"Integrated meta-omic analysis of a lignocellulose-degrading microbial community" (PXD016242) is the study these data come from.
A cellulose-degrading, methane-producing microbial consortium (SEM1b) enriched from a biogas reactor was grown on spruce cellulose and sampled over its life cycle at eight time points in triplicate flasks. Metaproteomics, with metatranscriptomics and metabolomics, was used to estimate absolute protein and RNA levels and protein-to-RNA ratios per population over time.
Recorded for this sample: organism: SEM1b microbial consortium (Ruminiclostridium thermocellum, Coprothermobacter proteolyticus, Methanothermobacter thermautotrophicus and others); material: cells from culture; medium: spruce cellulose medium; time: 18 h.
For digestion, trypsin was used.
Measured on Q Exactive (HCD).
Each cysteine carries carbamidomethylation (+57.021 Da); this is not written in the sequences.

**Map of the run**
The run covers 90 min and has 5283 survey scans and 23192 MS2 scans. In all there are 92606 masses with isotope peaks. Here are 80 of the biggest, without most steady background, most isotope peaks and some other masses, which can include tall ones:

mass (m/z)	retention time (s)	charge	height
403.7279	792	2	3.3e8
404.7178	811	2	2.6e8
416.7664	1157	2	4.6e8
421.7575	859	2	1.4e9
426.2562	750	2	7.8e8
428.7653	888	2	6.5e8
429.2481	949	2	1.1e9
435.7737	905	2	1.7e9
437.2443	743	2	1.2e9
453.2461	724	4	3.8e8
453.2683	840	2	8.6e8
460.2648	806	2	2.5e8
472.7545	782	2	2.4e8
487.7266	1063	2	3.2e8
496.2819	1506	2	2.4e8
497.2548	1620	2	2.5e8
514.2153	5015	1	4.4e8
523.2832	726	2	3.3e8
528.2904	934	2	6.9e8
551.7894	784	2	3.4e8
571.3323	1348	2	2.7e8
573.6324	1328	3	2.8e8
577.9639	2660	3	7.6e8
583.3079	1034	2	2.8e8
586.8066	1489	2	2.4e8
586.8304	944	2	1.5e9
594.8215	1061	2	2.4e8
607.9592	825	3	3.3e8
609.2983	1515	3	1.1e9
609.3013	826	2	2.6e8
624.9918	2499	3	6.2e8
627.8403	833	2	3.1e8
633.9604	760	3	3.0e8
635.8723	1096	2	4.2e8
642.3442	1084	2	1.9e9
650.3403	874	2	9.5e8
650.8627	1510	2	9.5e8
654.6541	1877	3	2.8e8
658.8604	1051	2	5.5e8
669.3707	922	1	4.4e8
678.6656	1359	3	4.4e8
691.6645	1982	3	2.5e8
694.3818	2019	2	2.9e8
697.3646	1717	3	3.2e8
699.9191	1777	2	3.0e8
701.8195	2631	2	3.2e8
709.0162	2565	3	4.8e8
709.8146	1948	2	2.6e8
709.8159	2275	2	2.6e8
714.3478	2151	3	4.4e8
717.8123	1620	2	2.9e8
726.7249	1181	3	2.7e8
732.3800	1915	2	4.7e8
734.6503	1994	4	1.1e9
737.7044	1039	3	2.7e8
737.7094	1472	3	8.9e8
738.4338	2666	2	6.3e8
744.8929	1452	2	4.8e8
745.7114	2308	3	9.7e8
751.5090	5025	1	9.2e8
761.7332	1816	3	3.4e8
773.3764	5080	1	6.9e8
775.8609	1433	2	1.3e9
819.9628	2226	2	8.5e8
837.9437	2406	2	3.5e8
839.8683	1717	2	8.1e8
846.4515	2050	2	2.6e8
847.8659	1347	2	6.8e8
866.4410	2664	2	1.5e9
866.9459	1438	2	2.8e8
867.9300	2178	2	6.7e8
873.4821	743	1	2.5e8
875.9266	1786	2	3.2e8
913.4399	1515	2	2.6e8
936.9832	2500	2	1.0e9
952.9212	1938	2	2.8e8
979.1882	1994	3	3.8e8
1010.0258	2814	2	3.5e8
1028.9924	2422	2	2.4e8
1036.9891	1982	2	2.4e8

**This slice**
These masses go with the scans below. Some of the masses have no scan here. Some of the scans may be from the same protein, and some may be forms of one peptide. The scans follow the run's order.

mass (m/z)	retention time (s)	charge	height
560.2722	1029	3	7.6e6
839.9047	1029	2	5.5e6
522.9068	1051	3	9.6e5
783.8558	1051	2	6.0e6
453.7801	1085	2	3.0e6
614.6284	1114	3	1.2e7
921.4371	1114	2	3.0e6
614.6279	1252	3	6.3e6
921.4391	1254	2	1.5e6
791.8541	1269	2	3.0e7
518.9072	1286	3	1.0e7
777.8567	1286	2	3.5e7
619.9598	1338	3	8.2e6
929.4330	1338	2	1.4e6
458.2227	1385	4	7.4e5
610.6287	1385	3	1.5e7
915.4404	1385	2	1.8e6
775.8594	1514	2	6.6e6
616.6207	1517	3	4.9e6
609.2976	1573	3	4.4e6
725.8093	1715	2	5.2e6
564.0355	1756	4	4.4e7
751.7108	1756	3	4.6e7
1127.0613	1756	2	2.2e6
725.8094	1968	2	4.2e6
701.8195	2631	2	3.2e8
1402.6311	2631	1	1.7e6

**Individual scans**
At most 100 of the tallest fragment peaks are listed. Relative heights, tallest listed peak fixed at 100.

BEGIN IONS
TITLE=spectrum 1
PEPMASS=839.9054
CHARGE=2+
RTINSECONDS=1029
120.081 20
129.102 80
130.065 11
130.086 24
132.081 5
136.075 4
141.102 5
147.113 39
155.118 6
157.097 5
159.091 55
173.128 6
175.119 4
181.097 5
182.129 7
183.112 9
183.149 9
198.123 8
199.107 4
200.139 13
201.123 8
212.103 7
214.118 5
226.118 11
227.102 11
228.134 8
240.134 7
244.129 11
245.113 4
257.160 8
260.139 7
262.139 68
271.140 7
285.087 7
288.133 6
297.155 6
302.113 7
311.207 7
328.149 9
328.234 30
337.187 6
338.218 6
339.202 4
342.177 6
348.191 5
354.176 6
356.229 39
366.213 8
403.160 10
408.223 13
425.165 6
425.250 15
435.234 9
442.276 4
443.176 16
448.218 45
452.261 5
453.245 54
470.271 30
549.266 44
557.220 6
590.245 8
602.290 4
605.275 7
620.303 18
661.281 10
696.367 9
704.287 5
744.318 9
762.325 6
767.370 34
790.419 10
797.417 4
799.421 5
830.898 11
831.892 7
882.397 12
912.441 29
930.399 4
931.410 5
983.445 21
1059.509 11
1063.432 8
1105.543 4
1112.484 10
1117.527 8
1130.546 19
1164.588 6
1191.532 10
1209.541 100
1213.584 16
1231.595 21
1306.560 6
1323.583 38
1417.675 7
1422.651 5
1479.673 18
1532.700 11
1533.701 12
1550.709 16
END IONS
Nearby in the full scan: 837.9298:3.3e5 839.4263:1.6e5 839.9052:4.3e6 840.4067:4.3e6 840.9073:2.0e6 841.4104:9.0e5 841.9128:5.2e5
Assignment: KAGVNPETDFATWDK (very high, 99%)
Protein: Extracellular solute-binding protein family 1 (Cthe_1020, A3DE73, Acetivibrio thermocellus)
Marked peaks: y1 147.11; y2 262.14; y3 448.22; y4 549.27; y5 620.30; y6 767.37; y7 882.40; y8 983.45; y9 1112.48; y10 1209.54; y10^2 605.28; y11 1323.58; y12 1422.65; y13 1479.67; y14 1550.71; b2 200.14; b3 257.16; b4 356.23; b5 470.27; b7 696.37; b8 797.42; b9 912.44; b10 1059.51; b11 1130.55; b12 1231.60; b13 1417.68; b14 1532.70; y1-H2O 129.10; y1-NH3 130.09; y2-H2O 244.13; y2-NH3 245.11; y5-H2O 602.29; y10-H2O 1191.53; y11-NH3 1306.56; b2-H2O 182.13; b2-NH3 183.11; b3-NH3 240.13; b4-H2O 338.22; b4-NH3 339.20; b5-H2O 452.26; b5-NH3 453.25; b12-H2O 1213.58; a4 328.23; a5 442.28; precursor-H2O^2 830.90; internal-GV 157.10; internal-PE-CO 199.11; internal-NP 212.10; internal-VN 214.12; internal-PE 227.10; internal-AGV 228.13; internal-TW-CO 260.14; internal-GVN 271.14; internal-TW 288.13; internal-WD 302.11; internal-PET 328.15; internal-AGVN 342.18; internal-TWD 403.16; internal-PETD 443.18; internal-PETDF 590.25; internal-PETDFA 661.28; Imm-F 120.08; Imm-W 159.09; b14 iso1 1533.70

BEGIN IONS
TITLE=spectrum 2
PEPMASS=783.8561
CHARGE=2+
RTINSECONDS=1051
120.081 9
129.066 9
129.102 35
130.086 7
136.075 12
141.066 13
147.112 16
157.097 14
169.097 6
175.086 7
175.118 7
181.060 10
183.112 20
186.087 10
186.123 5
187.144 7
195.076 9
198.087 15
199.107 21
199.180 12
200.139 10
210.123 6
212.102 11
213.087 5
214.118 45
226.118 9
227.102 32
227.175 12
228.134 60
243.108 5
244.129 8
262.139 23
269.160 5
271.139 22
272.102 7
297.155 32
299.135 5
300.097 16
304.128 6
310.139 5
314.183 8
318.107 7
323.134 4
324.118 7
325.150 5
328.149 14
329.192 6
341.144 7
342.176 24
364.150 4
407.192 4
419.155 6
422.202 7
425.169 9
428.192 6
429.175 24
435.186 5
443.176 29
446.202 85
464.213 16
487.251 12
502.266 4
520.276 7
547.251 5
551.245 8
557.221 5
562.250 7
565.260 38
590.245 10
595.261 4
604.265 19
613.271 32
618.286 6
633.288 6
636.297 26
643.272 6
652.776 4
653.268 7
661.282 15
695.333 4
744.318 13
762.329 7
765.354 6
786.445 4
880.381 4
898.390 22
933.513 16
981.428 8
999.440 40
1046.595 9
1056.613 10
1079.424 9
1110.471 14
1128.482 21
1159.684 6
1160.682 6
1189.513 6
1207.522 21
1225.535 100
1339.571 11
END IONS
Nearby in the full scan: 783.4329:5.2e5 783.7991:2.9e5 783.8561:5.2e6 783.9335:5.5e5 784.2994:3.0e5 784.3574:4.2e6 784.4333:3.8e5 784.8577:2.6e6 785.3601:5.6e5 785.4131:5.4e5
Assignment: AGVNPETDFATW[Oxidation]DK (high, 90%)
Protein: Extracellular solute-binding protein family 1 (Cthe_1020, A3DE73, Acetivibrio thermocellus)
Marked peaks: y1 147.11; y2 262.14; y3 464.21; y4 565.26; y5 636.30; y7 898.39; y8 999.44; y9 1128.48; y10 1225.54; y10^2 613.27; y11 1339.57; b2 129.07; b3 228.13; b4 342.18; y1-H2O 129.10; y1-NH3 130.09; y2-H2O 244.13; y3-H2O 446.20; y4-H2O 547.25; y5-H2O 618.29; y6-H2O 765.35; y7-H2O 880.38; y8-H2O 981.43; y9-H2O 1110.47; y10-H2O 1207.52; y10-H2O^2 604.27; y11-H2O^2 661.28; b3-H2O 210.12; b4-NH3 325.15; b5-NH3 422.20; b6-NH3 551.25; a3 200.14; a4 314.18; internal-GV 157.10; internal-VN-CO 186.12; internal-PE-CO 199.11; internal-NP 212.10; internal-VN 214.12; internal-PE 227.10; internal-GVN 271.14; internal-TW[Oxidation] 304.13; internal-PET-H2O 310.14; internal-W[Oxidation]D 318.11; internal-NPE-H2O 323.13; internal-PET 328.15; internal-NPE 341.14; internal-TDF 364.15; internal-TW[Oxidation]D 419.16; internal-TDFA 435.19; internal-PETD 443.18; internal-PETDF 590.25; Imm-F 120.08

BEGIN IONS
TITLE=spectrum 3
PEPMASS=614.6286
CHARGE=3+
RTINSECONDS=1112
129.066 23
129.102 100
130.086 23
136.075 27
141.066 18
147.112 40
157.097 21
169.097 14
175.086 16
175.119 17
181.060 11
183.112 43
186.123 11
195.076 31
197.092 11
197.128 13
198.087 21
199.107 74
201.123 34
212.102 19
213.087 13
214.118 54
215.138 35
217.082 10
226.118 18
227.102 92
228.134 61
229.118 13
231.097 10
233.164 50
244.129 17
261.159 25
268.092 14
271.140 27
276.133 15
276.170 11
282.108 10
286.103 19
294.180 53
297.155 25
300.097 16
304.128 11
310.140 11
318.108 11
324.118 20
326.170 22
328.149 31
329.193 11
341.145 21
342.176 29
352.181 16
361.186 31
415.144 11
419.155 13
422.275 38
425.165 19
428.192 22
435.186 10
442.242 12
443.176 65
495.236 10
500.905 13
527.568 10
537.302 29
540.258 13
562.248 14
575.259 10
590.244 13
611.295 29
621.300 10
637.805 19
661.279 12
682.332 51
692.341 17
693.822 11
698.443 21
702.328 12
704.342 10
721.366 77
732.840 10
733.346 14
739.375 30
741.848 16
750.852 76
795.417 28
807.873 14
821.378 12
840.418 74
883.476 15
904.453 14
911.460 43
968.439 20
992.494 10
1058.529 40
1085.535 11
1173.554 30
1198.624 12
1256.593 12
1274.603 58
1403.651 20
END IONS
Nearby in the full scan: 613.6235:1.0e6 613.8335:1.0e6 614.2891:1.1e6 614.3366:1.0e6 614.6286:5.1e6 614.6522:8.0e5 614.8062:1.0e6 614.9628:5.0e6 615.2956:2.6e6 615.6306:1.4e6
Relative to scan 2, the neutral mass is about 275.17 Da heavier. Shared peaks include that scan's b2, b3, b4 and y1. Moved by the same mass: that scan's y2 to 537.30 (y4 here), y3 to 739.38 (y5 here), y4 to 840.42 (y6 here), y5 to 911.46 (y7 here), y7 to 1173.55 (y9 here).
Assignment: AGVNPETDFATW[Oxidation]DKFK (high, 90%)
Protein: Extracellular solute-binding protein family 1 (Cthe_1020, A3DE73, Acetivibrio thermocellus)
Marked peaks: y1 147.11; y2 294.18; y3 422.28; y4 537.30; y5 739.38; y6 840.42; y7 911.46; y8 1058.53; y9 1173.55; y10 1274.60; y10^2 637.81; y11 1403.65; y11^2 702.33; y12^2 750.85; y13^2 807.87; b2 129.07; b3 228.13; b4 342.18; y1-H2O 129.10; y1-NH3 130.09; y2-H2O 276.17; y5-H2O 721.37; y5-H2O^2 361.19; y10-H2O 1256.59; y12-H2O^2 741.85; internal-GVN 271.14; internal-PET-H2O 310.14; internal-PET 328.15; internal-NPE 341.15; internal-TW[Oxidation]D 419.16; internal-TDFA 435.19; internal-PETD 443.18; internal-PETDF 590.24; internal-PETDFA 661.28

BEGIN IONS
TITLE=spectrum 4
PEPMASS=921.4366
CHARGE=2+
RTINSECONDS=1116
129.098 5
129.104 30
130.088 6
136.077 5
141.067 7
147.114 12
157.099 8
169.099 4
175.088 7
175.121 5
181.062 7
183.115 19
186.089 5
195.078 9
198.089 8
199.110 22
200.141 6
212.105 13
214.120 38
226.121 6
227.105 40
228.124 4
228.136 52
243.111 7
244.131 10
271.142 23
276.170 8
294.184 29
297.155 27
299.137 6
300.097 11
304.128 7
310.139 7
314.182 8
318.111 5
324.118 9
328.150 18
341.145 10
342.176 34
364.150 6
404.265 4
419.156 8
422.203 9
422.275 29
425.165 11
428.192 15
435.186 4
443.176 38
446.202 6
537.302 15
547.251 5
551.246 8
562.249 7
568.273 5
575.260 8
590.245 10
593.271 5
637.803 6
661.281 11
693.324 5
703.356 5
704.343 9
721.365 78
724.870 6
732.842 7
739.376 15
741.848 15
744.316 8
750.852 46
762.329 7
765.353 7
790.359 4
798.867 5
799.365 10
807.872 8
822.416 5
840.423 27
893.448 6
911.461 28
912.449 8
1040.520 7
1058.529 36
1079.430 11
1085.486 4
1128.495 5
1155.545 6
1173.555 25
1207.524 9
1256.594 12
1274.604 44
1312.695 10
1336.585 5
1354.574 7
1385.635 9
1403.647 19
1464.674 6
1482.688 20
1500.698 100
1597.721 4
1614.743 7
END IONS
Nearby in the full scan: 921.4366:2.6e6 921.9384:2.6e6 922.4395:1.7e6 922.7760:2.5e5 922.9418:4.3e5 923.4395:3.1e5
Same neutral mass as scan 3, in a different charge state and at about the same time. Shared peaks include scan 3's y7, y8, y9, y10, y10^2, y11, y12^2 and y13^2.
Assignment: AGVNPETDFATW[Oxidation]DKFK (high, 90%)
Protein: Extracellular solute-binding protein family 1 (Cthe_1020, A3DE73, Acetivibrio thermocellus)
Marked peaks: y1 147.11; y2 294.18; y3 422.28; y4 537.30; y5 739.38; y6 840.42; y7 911.46; y8 1058.53; y9 1173.56; y10 1274.60; y10^2 637.80; y11 1403.65; y12 1500.70; y12^2 750.85; y13 1614.74; y13^2 807.87; b3 228.14; b4 342.18; b6 568.27; y1-H2O 129.10; y1-NH3 130.09; y2-H2O 276.17; y3-H2O 404.27; y5-H2O 721.37; y6-H2O 822.42; y7-H2O 893.45; y8-H2O 1040.52; y9-H2O 1155.55; y10-H2O 1256.59; y11-H2O 1385.64; y11-H2O^2 693.32; y12-H2O 1482.69; y12-H2O^2 741.85; y13-NH3 1597.72; y13-H2O^2 798.87; y13-NH3^2 799.37; b5-NH3 422.20; b6-NH3 551.25; b11-H2O 1085.49; a3 200.14; a4 314.18; internal-GV 157.10; internal-PE-CO 199.11; internal-NP 212.11; internal-VN 214.12; internal-PE 227.11; internal-DK 244.13; internal-GVN 271.14; internal-TW[Oxidation] 304.13; internal-PET-H2O 310.14; internal-W[Oxidation]D 318.11; internal-PET 328.15; internal-NPE 341.15; internal-TDF 364.15; internal-TW[Oxidation]D 419.16; internal-TDFA 435.19; internal-PETD 443.18; internal-W[Oxidation]DK 446.20; internal-TW[Oxidation]DK 547.25; internal-PETDF 590.25; internal-W[Oxidation]DKF 593.27; internal-PETDFA 661.28

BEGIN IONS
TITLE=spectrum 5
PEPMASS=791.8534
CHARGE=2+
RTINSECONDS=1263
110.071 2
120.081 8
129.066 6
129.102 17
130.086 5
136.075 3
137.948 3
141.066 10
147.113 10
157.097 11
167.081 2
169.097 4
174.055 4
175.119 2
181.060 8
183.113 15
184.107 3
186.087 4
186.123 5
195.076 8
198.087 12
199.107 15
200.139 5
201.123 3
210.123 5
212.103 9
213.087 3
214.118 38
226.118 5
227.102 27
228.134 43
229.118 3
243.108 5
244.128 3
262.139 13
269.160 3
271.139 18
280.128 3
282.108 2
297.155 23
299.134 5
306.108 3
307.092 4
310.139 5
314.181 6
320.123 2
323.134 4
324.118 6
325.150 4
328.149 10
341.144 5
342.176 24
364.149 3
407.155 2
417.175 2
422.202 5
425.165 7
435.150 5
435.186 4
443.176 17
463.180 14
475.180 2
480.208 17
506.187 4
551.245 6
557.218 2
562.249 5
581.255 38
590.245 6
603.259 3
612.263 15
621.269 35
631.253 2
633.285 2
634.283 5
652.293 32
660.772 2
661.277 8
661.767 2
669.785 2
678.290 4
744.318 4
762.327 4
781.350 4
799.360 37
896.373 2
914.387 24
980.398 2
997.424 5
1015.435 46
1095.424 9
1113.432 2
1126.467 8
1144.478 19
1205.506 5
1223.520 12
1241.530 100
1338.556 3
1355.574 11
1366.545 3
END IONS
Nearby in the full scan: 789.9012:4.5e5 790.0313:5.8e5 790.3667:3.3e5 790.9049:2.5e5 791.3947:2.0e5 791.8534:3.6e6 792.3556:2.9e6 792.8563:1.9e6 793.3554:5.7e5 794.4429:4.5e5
Compared with scan 2, the neutral mass is about 15.99 Da heavier. Shared peaks include scan 2's b2, b3, b4, y1 and y2. Moved by the same mass: scan 2's y3 to 480.21, y4 to 581.26, y5 to 652.29, y7 to 914.39, y8 to 1015.44.
Assignment: AGVNPETDFATW[Dioxidation]DK (high, 90%)
Protein: Extracellular solute-binding protein family 1 (Cthe_1020, A3DE73, Acetivibrio thermocellus)
Marked peaks: y1 147.11; y2 262.14; y3 480.21; y4 581.26; y5 652.29; y6 799.36; y7 914.39; y8 1015.44; y9 1144.48; y10 1241.53; y10^2 621.27; y11 1355.57; y11^2 678.29; b2 129.07; b3 228.13; b4 342.18; y1-H2O 129.10; y1-NH3 130.09; y2-H2O 244.13; y3-NH3 463.18; y5-H2O 634.28; y6-H2O 781.35; y7-H2O 896.37; y8-H2O 997.42; y9-H2O 1126.47; y10-H2O 1223.52; y10-H2O^2 612.26; y11-NH3 1338.56; b3-H2O 210.12; b4-NH3 325.15; b5-NH3 422.20; b6-NH3 551.25; a3 200.14; a4 314.18; internal-GV 157.10; internal-NP-CO 184.11; internal-VN-CO 186.12; internal-PE-CO 199.11; internal-NP 212.10; internal-VN 214.12; internal-PE 227.10; internal-GVN 271.14; internal-PET-H2O 310.14; internal-TW[Dioxidation] 320.12; internal-NPE-H2O 323.13; internal-PET 328.15; internal-NPE 341.14; internal-TDF 364.15; internal-TW[Dioxidation]D 435.15; internal-TDFA 435.19; internal-PETD 443.18; internal-ATW[Dioxidation]D 506.19; internal-PETDF 590.25; internal-PETDFA 661.28; Imm-F 120.08

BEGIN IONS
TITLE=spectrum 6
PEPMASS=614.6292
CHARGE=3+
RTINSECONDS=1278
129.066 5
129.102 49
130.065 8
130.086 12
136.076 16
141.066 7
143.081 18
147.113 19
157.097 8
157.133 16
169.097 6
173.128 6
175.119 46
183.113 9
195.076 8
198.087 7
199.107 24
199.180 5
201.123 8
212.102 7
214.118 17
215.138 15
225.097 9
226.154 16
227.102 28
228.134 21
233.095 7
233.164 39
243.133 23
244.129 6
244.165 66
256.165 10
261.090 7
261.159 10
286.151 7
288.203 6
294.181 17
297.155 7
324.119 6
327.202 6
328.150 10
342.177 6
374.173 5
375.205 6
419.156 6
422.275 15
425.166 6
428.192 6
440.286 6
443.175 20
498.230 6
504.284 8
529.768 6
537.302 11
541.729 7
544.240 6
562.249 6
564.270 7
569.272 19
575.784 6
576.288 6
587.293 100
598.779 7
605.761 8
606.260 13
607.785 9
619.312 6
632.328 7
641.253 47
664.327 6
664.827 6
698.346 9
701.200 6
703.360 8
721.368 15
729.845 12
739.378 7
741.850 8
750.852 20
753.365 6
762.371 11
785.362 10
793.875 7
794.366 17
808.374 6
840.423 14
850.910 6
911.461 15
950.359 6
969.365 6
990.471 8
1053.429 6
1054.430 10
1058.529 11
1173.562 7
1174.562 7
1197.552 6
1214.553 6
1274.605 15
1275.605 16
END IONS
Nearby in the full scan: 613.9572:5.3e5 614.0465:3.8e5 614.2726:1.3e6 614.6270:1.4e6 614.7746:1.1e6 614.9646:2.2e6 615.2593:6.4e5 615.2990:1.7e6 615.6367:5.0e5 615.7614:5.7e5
Same precursor as scan 3, but 3 min later. The peaks in common include that scan's y4, y5, y6, y7, y8, y9, y10 and y12^2.
Assignment: AGVNPETDFATW[Oxidation]DKFK (high, 90%)
Protein: Extracellular solute-binding protein family 1 (Cthe_1020, A3DE73, Acetivibrio thermocellus)
Marked peaks: y1 147.11; y2 294.18; y3 422.28; y4 537.30; y5 739.38; y6 840.42; y7 911.46; y8 1058.53; y8^2 529.77; y9 1173.56; y10 1274.61; y12^2 750.85; b2 129.07; b3 228.13; b4 342.18; y1-H2O 129.10; y1-NH3 130.09; y5-H2O 721.37; y12-H2O^2 741.85; internal-PET 328.15; internal-TW[Oxidation]D 419.16; internal-PETD 443.18; y9 iso1 1174.56; y10 iso1 1275.61

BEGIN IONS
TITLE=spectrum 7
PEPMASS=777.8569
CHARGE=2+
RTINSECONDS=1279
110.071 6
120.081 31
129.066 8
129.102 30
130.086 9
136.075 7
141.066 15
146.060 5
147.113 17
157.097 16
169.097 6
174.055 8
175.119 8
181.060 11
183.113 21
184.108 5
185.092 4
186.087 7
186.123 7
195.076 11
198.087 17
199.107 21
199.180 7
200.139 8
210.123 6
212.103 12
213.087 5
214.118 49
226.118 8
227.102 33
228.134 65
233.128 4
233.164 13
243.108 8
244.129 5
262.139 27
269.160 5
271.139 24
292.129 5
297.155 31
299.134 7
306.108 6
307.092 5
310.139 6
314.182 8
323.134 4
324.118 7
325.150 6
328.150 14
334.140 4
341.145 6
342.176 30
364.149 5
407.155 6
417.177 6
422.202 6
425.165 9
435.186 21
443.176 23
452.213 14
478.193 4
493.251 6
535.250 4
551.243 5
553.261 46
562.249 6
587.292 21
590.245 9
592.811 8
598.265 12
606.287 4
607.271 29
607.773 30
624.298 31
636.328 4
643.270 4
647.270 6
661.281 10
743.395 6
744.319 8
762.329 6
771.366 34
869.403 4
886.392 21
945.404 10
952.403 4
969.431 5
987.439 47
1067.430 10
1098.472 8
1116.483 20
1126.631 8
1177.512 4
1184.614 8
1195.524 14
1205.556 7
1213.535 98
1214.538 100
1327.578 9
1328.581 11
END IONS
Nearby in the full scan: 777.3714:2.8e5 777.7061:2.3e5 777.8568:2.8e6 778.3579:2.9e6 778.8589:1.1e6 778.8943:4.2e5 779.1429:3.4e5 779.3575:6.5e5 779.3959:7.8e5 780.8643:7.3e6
Compared with scan 2, this peptide measures about 12.00 Da lighter. Recurring here: scan 2's b2, b3, b4, y1 and y2. Moved by the same mass: that scan's y3 to 452.21, y4 to 553.26, y5 to 624.30, y7 to 886.39, y8 to 987.44.
Assignment: AGVNPETDFATW[Trp->Kynurenin]DK (high, 90%)
Protein: Extracellular solute-binding protein family 1 (Cthe_1020, A3DE73, Acetivibrio thermocellus)
Marked peaks: y1 147.11; y2 262.14; y3 452.21; y4 553.26; y5 624.30; y6 771.37; y7 886.39; y8 987.44; y9 1116.48; y10 1213.54; y10^2 607.27; y11 1327.58; b2 129.07; b3 228.13; b4 342.18; y1-H2O 129.10; y1-NH3 130.09; y2-H2O 244.13; y3-NH3 435.19; y4-H2O 535.25; y5-H2O 606.29; y8-H2O 969.43; y9-H2O 1098.47; y10-H2O 1195.52; y10-H2O^2 598.27; b3-H2O 210.12; b4-NH3 325.15; b5-NH3 422.20; b6-NH3 551.24; a3 200.14; a4 314.18; internal-GV 157.10; internal-NP-CO 184.11; internal-VN-CO 186.12; internal-PE-CO 199.11; internal-NP 212.10; internal-VN 214.12; internal-PE 227.10; internal-GVN 271.14; internal-TW[Trp->Kynurenin] 292.13; internal-W[Trp->Kynurenin]D 306.11; internal-PET-H2O 310.14; internal-NPE-H2O 323.13; internal-PET 328.15; internal-DFA 334.14; internal-NPE 341.15; internal-TDF 364.15; internal-TW[Trp->Kynurenin]D 407.16; internal-PETD 443.18; internal-ATW[Trp->Kynurenin]D 478.19; internal-PETDF 590.25; internal-PETDFA 661.28; Imm-F 120.08; y10^2 iso1 607.77; y10 iso1 1214.54; y11 iso1 1328.58

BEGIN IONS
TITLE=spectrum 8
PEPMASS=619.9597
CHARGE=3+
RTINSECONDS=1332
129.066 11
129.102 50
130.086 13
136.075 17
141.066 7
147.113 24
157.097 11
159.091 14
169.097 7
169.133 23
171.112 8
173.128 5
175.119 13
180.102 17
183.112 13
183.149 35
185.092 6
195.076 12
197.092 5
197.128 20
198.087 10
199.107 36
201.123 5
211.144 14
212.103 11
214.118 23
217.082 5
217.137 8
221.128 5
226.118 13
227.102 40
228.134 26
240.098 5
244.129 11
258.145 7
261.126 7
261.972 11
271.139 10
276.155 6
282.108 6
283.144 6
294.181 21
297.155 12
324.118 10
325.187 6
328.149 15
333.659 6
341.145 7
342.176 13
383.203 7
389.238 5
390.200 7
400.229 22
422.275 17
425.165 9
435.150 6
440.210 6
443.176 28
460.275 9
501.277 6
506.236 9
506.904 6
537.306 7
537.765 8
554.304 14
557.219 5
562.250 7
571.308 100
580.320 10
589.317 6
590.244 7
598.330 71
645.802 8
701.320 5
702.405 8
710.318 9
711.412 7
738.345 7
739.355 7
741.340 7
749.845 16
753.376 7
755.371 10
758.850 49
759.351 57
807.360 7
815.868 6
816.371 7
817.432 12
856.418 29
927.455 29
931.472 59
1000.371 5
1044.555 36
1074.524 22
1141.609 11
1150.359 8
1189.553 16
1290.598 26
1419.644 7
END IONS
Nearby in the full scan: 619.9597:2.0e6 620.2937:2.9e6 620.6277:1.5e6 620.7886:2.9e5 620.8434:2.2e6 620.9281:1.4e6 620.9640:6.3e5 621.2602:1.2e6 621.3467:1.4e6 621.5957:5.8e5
Against scan 5, the neutral mass is about 275.17 Da heavier. Recurring here: scan 5's b2, b3, b4 and y1. Shifted by that mass: scan 5's y2 to 537.31 (y4 here), y3 to 755.37 (y5 here), y4 to 856.42 (y6 here), y5 to 927.46 (y7 here), y6 to 1074.52 (y8 here).
Assignment: AGVNPETDFATW[Dioxidation]DKFK (high, 90%)
Protein: Extracellular solute-binding protein family 1 (Cthe_1020, A3DE73, Acetivibrio thermocellus)
Marked peaks: y1 147.11; y2 294.18; y3 422.28; y4 537.31; y5 755.37; y6 856.42; y7 927.46; y8 1074.52; y8^2 537.77; y9 1189.55; y10 1290.60; y10^2 645.80; y11 1419.64; y11^2 710.32; y12^2 758.85; y13^2 815.87; b2 129.07; b3 228.13; b4 342.18; y1-H2O 129.10; y1-NH3 130.09; y5-NH3 738.35; y11-H2O^2 701.32; y12-H2O^2 749.85; y13-NH3^2 807.36; internal-GVN 271.14; internal-PET 328.15; internal-NPE 341.15; internal-TW[Dioxidation]D 435.15; internal-VNPE 440.21; internal-PETD 443.18; internal-PETDF 590.24; Imm-W 159.09; y12^2 iso1 759.35; y13^2 iso1 816.37

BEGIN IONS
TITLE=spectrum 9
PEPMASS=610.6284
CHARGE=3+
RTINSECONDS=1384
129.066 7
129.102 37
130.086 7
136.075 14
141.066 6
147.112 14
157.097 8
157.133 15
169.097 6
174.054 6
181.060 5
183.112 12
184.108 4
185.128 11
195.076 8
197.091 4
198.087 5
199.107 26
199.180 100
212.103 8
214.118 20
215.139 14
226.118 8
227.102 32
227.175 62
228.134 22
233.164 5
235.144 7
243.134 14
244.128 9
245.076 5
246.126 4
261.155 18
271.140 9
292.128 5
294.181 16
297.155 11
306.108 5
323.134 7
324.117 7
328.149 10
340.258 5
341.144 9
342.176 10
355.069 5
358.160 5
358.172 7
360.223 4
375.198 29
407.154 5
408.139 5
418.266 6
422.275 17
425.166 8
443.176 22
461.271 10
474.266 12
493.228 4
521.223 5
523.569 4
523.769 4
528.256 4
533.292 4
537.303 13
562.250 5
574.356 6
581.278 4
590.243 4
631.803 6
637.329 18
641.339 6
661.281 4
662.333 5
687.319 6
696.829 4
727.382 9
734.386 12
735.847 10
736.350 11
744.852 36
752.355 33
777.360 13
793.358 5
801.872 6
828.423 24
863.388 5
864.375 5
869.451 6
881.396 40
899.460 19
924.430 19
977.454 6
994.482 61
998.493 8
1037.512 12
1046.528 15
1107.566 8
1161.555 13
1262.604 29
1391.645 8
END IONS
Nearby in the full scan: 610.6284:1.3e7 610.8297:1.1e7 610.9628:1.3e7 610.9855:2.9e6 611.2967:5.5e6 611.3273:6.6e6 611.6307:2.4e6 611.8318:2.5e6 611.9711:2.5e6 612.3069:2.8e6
Against scan 7, this peptide measures about 275.16 Da heavier. Shared peaks include scan 7's b2, b3, b4 and y1. Moved by the same mass: scan 7's y2 to 537.30 (y4 here), y3 to 727.38 (y5 here), y4 to 828.42 (y6 here), y5 to 899.46 (y7 here), y6 to 1046.53 (y8 here).
Assignment: AGVNPETDFATW[Trp->Kynurenin]DKFK (high, 90%)
Protein: Extracellular solute-binding protein family 1 (Cthe_1020, A3DE73, Acetivibrio thermocellus)
Marked peaks: y1 147.11; y2 294.18; y3 422.28; y4 537.30; y5 727.38; y6 828.42; y7 899.46; y8 1046.53; y8^2 523.77; y9 1161.56; y9^2 581.28; y10 1262.60; y10^2 631.80; y11 1391.65; y12^2 744.85; y13^2 801.87; b2 129.07; b3 228.13; b4 342.18; y1-H2O 129.10; y1-NH3 130.09; y11-H2O^2 687.32; y12-H2O^2 735.85; y13-NH3^2 793.36; internal-GVN 271.14; internal-NPE-H2O 323.13; internal-PET 328.15; internal-NPE 341.14; internal-TW[Trp->Kynurenin]D 407.15; internal-PETD 443.18; internal-PETDF 590.24; internal-PETDFA 661.28; y12-H2O^2 iso1 736.35

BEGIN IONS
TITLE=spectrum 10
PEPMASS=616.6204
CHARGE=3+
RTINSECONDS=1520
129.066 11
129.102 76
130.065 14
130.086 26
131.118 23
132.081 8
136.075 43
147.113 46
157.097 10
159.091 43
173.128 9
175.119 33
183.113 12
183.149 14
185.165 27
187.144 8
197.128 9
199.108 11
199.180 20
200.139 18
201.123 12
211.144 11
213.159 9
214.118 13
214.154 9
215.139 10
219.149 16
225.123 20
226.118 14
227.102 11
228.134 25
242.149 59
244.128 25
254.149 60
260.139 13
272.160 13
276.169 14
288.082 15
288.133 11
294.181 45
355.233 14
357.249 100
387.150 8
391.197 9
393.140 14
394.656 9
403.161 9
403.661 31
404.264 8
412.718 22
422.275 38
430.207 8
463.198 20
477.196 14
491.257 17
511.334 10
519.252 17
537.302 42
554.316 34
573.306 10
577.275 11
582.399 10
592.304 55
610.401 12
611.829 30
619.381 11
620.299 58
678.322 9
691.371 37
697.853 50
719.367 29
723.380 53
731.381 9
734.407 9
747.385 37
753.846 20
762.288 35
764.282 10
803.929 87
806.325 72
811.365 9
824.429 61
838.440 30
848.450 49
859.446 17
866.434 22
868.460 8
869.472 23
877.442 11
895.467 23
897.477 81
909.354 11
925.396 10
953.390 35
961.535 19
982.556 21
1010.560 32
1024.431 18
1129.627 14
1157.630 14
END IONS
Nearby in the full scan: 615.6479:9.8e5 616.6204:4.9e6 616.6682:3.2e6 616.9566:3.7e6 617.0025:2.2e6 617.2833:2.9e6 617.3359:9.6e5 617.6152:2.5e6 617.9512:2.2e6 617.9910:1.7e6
Against scan 6, this peptide measures about 5.97 Da heavier. Recurring here: scan 6's b2, b3, y1, y2, y3 and y4. Moved by the same mass, divided by the ion's charge: that scan's y12^2 to 753.85.
Assignment: AGVNPETDFATWDKFK with a sodium ion in place of a proton (+21.982 Da) (unlocalised) (high, 90%)
Protein: Extracellular solute-binding protein family 1 (Cthe_1020, A3DE73, Acetivibrio thermocellus)
Marked peaks: y1 147.11; y2 294.18; y3 422.28; y4 537.30; y5 723.38; y6 824.43; y6^2 412.72; y7 895.47; y12^2 753.85; b2 129.07; b3 228.13; b8 806.33; b9 953.39; b10 1024.43; y1-H2O 129.10; y1-NH3 130.09; y2-H2O 276.17; y3-H2O 404.26; a3 200.14; a9 925.40; internal-DKF 391.20; internal-TWD 403.16; internal-WDK 430.21; internal-WDKF 577.28; Imm-W 159.09

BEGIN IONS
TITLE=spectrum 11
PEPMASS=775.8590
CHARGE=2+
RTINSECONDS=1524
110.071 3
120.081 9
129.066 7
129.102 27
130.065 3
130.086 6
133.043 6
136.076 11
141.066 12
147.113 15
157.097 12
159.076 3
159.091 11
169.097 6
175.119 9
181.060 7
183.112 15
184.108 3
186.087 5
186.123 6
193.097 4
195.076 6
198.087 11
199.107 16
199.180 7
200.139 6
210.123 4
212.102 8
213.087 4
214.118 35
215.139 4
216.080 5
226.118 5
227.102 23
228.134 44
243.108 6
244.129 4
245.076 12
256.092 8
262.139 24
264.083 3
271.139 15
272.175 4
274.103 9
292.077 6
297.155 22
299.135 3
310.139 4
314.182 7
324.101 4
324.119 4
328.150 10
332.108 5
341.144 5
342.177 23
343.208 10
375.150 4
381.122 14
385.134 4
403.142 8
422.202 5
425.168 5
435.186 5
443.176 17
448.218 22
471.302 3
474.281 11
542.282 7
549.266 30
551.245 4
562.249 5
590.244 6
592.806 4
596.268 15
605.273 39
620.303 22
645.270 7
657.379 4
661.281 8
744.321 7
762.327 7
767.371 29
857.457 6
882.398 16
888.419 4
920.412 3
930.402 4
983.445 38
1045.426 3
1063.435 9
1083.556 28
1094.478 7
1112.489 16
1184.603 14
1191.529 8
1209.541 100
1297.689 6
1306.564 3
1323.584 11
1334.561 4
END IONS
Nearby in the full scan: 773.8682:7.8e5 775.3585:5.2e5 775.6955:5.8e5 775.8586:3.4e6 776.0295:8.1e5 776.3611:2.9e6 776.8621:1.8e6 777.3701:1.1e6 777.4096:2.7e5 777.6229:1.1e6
Compared with scan 7, the neutral mass is about 4.00 Da lighter. Recurring here: scan 7's b2, b3, b4, y1 and y2. Shifted by that mass: scan 7's y3 to 448.22, y4 to 549.27, y5 to 620.30, y6 to 767.37, y7 to 882.40.
Assignment: AGVNPETDFATWDK (very high, 99%)
Protein: Extracellular solute-binding protein family 1 (Cthe_1020, A3DE73, Acetivibrio thermocellus)
Marked peaks: y1 147.11; y2 262.14; y3 448.22; y4 549.27; y5 620.30; y6 767.37; y7 882.40; y8 983.45; y9 1112.49; y10 1209.54; y10^2 605.27; y11 1323.58; b2 129.07; b3 228.13; b4 342.18; y1-H2O 129.10; y1-NH3 130.09; y2-H2O 244.13; y9-H2O 1094.48; y10-H2O 1191.53; y10-H2O^2 596.27; y11-NH3 1306.56; b3-H2O 210.12; b5-NH3 422.20; b6-NH3 551.25; a3 200.14; a4 314.18; internal-GV 157.10; internal-NP-CO 184.11; internal-VN-CO 186.12; internal-PE-CO 199.11; internal-NP 212.10; internal-VN 214.12; internal-PE 227.10; internal-GVN 271.14; internal-PET-H2O 310.14; internal-PET 328.15; internal-NPE 341.14; internal-TDFA 435.19; internal-PETD 443.18; internal-PETDF 590.24; internal-PETDFA 661.28; Imm-F 120.08; Imm-W 159.09

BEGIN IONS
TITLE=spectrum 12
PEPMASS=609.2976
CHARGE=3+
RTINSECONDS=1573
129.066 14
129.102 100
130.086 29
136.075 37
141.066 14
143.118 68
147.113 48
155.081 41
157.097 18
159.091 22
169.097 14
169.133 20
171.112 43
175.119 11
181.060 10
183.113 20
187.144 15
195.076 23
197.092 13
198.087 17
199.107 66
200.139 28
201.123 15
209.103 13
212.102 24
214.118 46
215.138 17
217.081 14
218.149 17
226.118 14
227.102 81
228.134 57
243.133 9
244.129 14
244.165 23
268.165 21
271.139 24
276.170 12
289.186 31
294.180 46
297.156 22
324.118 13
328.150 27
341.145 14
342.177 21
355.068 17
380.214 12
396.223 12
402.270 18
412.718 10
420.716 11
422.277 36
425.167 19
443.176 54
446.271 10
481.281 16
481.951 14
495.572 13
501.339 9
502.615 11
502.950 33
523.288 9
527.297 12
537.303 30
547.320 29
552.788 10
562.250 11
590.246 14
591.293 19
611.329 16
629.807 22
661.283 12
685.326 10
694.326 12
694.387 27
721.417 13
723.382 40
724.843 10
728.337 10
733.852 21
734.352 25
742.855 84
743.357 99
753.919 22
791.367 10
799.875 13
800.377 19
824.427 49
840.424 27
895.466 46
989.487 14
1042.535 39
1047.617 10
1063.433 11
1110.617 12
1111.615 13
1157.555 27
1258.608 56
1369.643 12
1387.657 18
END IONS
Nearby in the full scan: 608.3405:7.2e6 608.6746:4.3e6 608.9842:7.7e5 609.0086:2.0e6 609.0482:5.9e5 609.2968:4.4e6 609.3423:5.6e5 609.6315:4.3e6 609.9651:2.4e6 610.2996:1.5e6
Relative to scan 9, this peptide measures about 3.99 Da lighter. Shared peaks include that scan's b2, b3, b4, y1, y2, y3 and y4. Shifted by that mass: that scan's y5 to 723.38, y6 to 824.43, y7 to 895.47, y8 to 1042.54, y9 to 1157.56.
Assignment: AGVNPETDFATWDKFK (very high, 99%)
Protein: Extracellular solute-binding protein family 1 (Cthe_1020, A3DE73, Acetivibrio thermocellus)
Marked peaks: y1 147.11; y2 294.18; y3 422.28; y4 537.30; y5 723.38; y6 824.43; y6^2 412.72; y7 895.47; y8 1042.54; y9 1157.56; y10 1258.61; y10^2 629.81; y11 1387.66; y11^2 694.33; y12^2 742.86; y13^2 799.88; b2 129.07; b3 228.13; b4 342.18; y1-H2O 129.10; y1-NH3 130.09; y2-H2O 276.17; y11-H2O 1369.64; y11-H2O^2 685.33; y12-H2O^2 733.85; y13-NH3^2 791.37; a3 200.14; internal-GVN 271.14; internal-PET 328.15; internal-NPE 341.15; internal-PETD 443.18; internal-PETDF 590.25; internal-PETDFA 661.28; Imm-W 159.09; y12-H2O^2 iso1 734.35; y12^2 iso1 743.36; y13^2 iso1 800.38

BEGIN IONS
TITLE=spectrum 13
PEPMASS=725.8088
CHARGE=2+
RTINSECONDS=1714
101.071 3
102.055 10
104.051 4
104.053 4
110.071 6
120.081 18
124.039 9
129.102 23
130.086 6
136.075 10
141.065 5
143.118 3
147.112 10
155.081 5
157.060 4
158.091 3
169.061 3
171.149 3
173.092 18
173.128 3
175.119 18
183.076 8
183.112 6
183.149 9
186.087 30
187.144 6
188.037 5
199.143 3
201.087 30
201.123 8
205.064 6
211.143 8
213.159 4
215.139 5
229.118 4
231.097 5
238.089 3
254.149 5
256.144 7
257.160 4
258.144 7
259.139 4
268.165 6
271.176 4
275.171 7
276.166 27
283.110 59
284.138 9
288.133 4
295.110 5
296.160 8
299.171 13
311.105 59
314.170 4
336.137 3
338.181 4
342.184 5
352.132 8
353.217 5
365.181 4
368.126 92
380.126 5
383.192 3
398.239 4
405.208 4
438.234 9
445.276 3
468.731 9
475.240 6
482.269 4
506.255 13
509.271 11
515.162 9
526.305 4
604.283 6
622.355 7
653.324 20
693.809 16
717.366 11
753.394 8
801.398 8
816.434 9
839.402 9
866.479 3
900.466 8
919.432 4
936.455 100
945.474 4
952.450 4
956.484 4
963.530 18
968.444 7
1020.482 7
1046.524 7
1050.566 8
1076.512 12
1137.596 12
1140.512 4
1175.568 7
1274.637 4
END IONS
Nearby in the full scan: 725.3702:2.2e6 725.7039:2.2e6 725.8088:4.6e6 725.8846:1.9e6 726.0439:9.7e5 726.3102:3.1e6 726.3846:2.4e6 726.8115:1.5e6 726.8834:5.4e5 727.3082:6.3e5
Assignment: M[Dioxidation]FGM[Oxidation]PWFTETR (high, 85%); else none of these (very low, 15%)
Protein: Extracellular solute-binding protein family 1 (Cthe_1020, A3DE73, Acetivibrio thermocellus)
Marked peaks: y1 175.12; y2 276.17; y3 405.21; y4 506.26; y5 653.32; y6 839.40; y7 936.46; y7^2 468.73; y9 1140.51; b2 311.11; b3 368.13; b4 515.16; y1-NH3 158.09; y2-NH3 259.14; y7-NH3 919.43; y9-CH4SO 1076.51; a2 283.11; precursor-CH4SO^2 693.81; internal-GM[Oxidation] 205.06; internal-TE 231.10; internal-PW-CO 256.14; internal-PW 284.14; internal-FGM[Oxidation] 352.13; Imm-E 102.06; Imm-M 104.05; Imm-F 120.08

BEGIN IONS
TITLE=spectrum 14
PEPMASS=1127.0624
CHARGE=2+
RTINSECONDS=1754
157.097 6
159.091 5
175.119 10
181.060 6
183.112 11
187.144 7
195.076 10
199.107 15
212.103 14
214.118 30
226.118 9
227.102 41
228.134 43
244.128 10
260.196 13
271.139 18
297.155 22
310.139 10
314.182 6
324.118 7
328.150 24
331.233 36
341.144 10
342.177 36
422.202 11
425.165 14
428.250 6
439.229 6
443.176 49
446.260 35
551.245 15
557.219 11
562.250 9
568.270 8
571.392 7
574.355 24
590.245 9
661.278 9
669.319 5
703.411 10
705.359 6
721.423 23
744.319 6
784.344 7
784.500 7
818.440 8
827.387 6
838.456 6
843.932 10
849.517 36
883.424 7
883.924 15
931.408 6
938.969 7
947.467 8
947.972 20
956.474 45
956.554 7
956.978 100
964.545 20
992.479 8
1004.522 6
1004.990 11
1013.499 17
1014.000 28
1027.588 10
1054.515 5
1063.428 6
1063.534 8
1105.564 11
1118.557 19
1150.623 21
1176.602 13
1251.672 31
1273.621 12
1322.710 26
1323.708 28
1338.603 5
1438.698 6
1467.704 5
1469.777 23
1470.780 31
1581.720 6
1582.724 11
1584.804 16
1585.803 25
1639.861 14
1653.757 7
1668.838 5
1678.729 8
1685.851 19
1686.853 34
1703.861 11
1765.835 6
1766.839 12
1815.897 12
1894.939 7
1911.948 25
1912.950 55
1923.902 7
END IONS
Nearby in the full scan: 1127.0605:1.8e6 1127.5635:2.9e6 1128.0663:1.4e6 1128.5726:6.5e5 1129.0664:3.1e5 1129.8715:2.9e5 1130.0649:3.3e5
Against scan 12, this peptide measures about 427.24 Da heavier. Recurring here: that scan's b3 and b4. Moved by the same mass: scan 12's y1 to 574.36 (y5 here), y2 to 721.42 (y6 here), y3 to 849.52 (y7 here), y4 to 964.55 (y8 here), y5 to 1150.62 (y9 here).
Assignment: AGVNPETDFATWDKFKDALK (very high, 99%)
Protein: Extracellular solute-binding protein family 1 (Cthe_1020, A3DE73, Acetivibrio thermocellus)
Marked peaks: y2 260.20; y3 331.23; y4 446.26; y5 574.36; y6 721.42; y7 849.52; y8 964.55; y9 1150.62; y10 1251.67; y11 1322.71; y12 1469.78; y13 1584.80; y14 1685.85; y16 1911.95; y16^2 956.47; y17^2 1013.50; b3 228.13; b4 342.18; b5 439.23; b6 568.27; b7 669.32; b8 784.34; b9 931.41; y4-H2O 428.25; y6-H2O 703.41; y14-NH3 1668.84; y16-H2O^2 947.47; y17-NH3^2 1004.99; y18-NH3^2 1054.52; b5-NH3 422.20; b6-NH3 551.25; a4 314.18; precursor-NH3^2 1118.56; internal-GV 157.10; internal-PE-CO 199.11; internal-NP 212.10; internal-VN 214.12; internal-PE 227.10; internal-DK 244.13; internal-GVN 271.14; internal-PET-H2O 310.14; internal-PET 328.15; internal-NPE 341.14; internal-PETD 443.18; internal-PETDF 590.25; internal-PETDFA 661.28; Imm-W 159.09; y16^2 iso1 956.98; y17^2 iso1 1014.00; y11 iso1 1323.71; y12 iso1 1470.78; y13 iso1 1585.80; y14 iso1 1686.85; y16 iso1 1912.95

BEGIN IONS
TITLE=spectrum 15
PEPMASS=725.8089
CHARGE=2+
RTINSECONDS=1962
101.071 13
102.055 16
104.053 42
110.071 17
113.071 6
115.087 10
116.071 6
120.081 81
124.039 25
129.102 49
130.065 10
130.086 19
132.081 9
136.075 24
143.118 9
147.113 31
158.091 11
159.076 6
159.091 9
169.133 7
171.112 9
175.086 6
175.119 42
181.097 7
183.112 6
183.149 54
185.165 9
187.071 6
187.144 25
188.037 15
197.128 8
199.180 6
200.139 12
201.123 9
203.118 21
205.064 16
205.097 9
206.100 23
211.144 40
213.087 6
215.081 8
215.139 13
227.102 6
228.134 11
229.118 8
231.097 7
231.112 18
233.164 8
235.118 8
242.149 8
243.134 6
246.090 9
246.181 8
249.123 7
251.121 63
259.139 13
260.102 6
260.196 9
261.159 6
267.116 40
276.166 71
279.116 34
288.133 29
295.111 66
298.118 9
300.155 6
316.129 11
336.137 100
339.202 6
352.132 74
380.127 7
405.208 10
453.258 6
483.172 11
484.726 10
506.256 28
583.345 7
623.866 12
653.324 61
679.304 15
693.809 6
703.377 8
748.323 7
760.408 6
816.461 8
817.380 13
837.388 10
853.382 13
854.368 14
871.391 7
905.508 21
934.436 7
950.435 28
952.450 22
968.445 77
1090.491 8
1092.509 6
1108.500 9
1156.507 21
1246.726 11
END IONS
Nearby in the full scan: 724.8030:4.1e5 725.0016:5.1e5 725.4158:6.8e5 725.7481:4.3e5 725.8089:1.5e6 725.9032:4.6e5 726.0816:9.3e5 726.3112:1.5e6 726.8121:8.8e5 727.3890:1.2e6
The same precursor as scan 13, but 4 min later. A modification may sit on another residue here, which would move the fragments between the two sites. Shared peaks include that scan's y1, y2, y3, y4 and y5.
Assignment: M[Oxidation]FGMPW[Dioxidation]FTETR (high, 90%)
Protein: Extracellular solute-binding protein family 1 (Cthe_1020, A3DE73, Acetivibrio thermocellus)
Marked peaks: y1 175.12; y2 276.17; y3 405.21; y4 506.26; y5 653.32; y6 871.39; y7 968.45; y7^2 484.73; y9 1156.51; b2 295.11; b3 352.13; b4 483.17; y1-NH3 158.09; y2-NH3 259.14; y6-H2O 853.38; y6-NH3 854.37; y7-H2O 950.44; b2-CH4SO 231.11; b3-CH4SO 288.13; a2 267.12; precursor-CH4SO^2 693.81; internal-FGM 336.14; Imm-E 102.06; Imm-M 104.05; Imm-F 120.08; Imm-W 159.09

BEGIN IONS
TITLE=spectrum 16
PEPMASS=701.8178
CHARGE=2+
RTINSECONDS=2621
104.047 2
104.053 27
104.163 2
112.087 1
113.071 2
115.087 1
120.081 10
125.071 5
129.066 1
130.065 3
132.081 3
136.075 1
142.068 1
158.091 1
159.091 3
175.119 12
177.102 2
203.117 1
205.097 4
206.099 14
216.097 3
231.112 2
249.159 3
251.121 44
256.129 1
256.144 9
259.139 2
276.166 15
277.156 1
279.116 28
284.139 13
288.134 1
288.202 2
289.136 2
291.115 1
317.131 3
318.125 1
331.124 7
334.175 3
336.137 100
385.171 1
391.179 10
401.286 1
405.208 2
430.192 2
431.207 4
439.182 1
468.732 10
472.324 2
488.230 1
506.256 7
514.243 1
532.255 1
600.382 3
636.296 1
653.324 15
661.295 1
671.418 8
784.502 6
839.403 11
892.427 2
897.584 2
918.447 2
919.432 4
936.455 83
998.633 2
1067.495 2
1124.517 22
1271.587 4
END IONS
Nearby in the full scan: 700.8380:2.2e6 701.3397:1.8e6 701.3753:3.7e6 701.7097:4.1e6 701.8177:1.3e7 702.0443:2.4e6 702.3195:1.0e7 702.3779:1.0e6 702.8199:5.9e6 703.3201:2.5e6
Compared with scan 13, the neutral mass is about 47.98 Da lighter. Recurring here: that scan's y1, y2, y3, y4, y5, y6, y7 and y7^2.
Assignment: MFGMPWFTETR (very high, 99%)
Protein: Extracellular solute-binding protein family 1 (Cthe_1020, A3DE73, Acetivibrio thermocellus)
Marked peaks: y1 175.12; y2 276.17; y3 405.21; y4 506.26; y5 653.32; y6 839.40; y7 936.46; y7^2 468.73; y8 1067.50; y9 1124.52; y10 1271.59; y10^2 636.30; b2 279.12; b3 336.14; y1-NH3 158.09; y2-NH3 259.14; y7-H2O 918.45; y7-NH3 919.43; b3-H2O 318.13; a2 251.12; internal-FG-CO 177.10; internal-FG 205.10; internal-PW-CO 256.14; internal-PW 284.14; internal-PWF 431.21; internal-PWFT 532.26; internal-PWFTE 661.30; Imm-M 104.05; Imm-R-NH3 112.09; Imm-F 120.08; Imm-W 159.09
Apparently also in the isolation window: TNDVAGDGTTTATLLAQAIIR, 3+, precursor 701.37. Ions: b2 216.10; y2 288.20; b3 331.12; y3 401.29; b4 430.19; y4 472.32; y5 600.38; y6 671.42; y7 784.50; y8 897.58; y9 998.63

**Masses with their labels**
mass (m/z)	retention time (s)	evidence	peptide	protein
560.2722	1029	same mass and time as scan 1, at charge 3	KAGVNPETDFATWDK	Extracellular solute-binding protein family 1 (A3DE73)
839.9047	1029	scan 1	KAGVNPETDFATWDK	Extracellular solute-binding protein family 1 (A3DE73)
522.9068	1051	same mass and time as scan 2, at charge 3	AGVNPETDFATW[Oxidation]DK	Extracellular solute-binding protein family 1 (A3DE73)
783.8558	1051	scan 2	AGVNPETDFATW[Oxidation]DK	Extracellular solute-binding protein family 1 (A3DE73)
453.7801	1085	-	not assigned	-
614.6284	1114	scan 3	AGVNPETDFATW[Oxidation]DKFK	Extracellular solute-binding protein family 1 (A3DE73)
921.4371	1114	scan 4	AGVNPETDFATW[Oxidation]DKFK	Extracellular solute-binding protein family 1 (A3DE73)
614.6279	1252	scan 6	AGVNPETDFATW[Oxidation]DKFK	Extracellular solute-binding protein family 1 (A3DE73)
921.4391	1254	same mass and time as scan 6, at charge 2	AGVNPETDFATW[Oxidation]DKFK	Extracellular solute-binding protein family 1 (A3DE73)
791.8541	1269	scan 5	AGVNPETDFATW[Dioxidation]DK	Extracellular solute-binding protein family 1 (A3DE73)
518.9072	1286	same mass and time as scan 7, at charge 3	AGVNPETDFATW[Trp->Kynurenin]DK	Extracellular solute-binding protein family 1 (A3DE73)
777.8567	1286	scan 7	AGVNPETDFATW[Trp->Kynurenin]DK	Extracellular solute-binding protein family 1 (A3DE73)
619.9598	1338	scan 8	AGVNPETDFATW[Dioxidation]DKFK	Extracellular solute-binding protein family 1 (A3DE73)
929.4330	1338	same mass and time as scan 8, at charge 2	AGVNPETDFATW[Dioxidation]DKFK	Extracellular solute-binding protein family 1 (A3DE73)
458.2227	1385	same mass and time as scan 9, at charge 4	AGVNPETDFATW[Trp->Kynurenin]DKFK	Extracellular solute-binding protein family 1 (A3DE73)
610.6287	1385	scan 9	AGVNPETDFATW[Trp->Kynurenin]DKFK	Extracellular solute-binding protein family 1 (A3DE73)
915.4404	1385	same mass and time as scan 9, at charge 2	AGVNPETDFATW[Trp->Kynurenin]DKFK	Extracellular solute-binding protein family 1 (A3DE73)
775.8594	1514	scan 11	AGVNPETDFATWDK	Extracellular solute-binding protein family 1 (A3DE73)
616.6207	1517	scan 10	AGVNPETDFATWDKFK and a sodium ion in place of a proton (+21.982 Da), position not fixed by the fragments	Extracellular solute-binding protein family 1 (A3DE73)
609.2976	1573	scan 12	AGVNPETDFATWDKFK	Extracellular solute-binding protein family 1 (A3DE73)
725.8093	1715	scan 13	M[Dioxidation]FGM[Oxidation]PWFTETR	Extracellular solute-binding protein family 1 (A3DE73)
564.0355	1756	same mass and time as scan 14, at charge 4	AGVNPETDFATWDKFKDALK	Extracellular solute-binding protein family 1 (A3DE73)
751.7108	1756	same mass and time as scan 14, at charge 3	AGVNPETDFATWDKFKDALK	Extracellular solute-binding protein family 1 (A3DE73)
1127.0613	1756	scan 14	AGVNPETDFATWDKFKDALK	Extracellular solute-binding protein family 1 (A3DE73)
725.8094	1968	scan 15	M[Oxidation]FGMPW[Dioxidation]FTETR	Extracellular solute-binding protein family 1 (A3DE73)
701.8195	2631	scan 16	MFGMPWFTETR	Extracellular solute-binding protein family 1 (A3DE73)
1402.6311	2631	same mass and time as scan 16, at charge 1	MFGMPWFTETR	Extracellular solute-binding protein family 1 (A3DE73)

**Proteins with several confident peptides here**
- Scans 1, 2, 3, 4, 5, 6, 7, 8, 9, 10, 11, 12, 13, 14, 15 and 16: 5 peptides of Extracellular solute-binding protein family 1 (Cthe_1020, A3DE73, Acetivibrio thermocellus). These scans cover residues 155-165 and 176-196 of its 459 residues.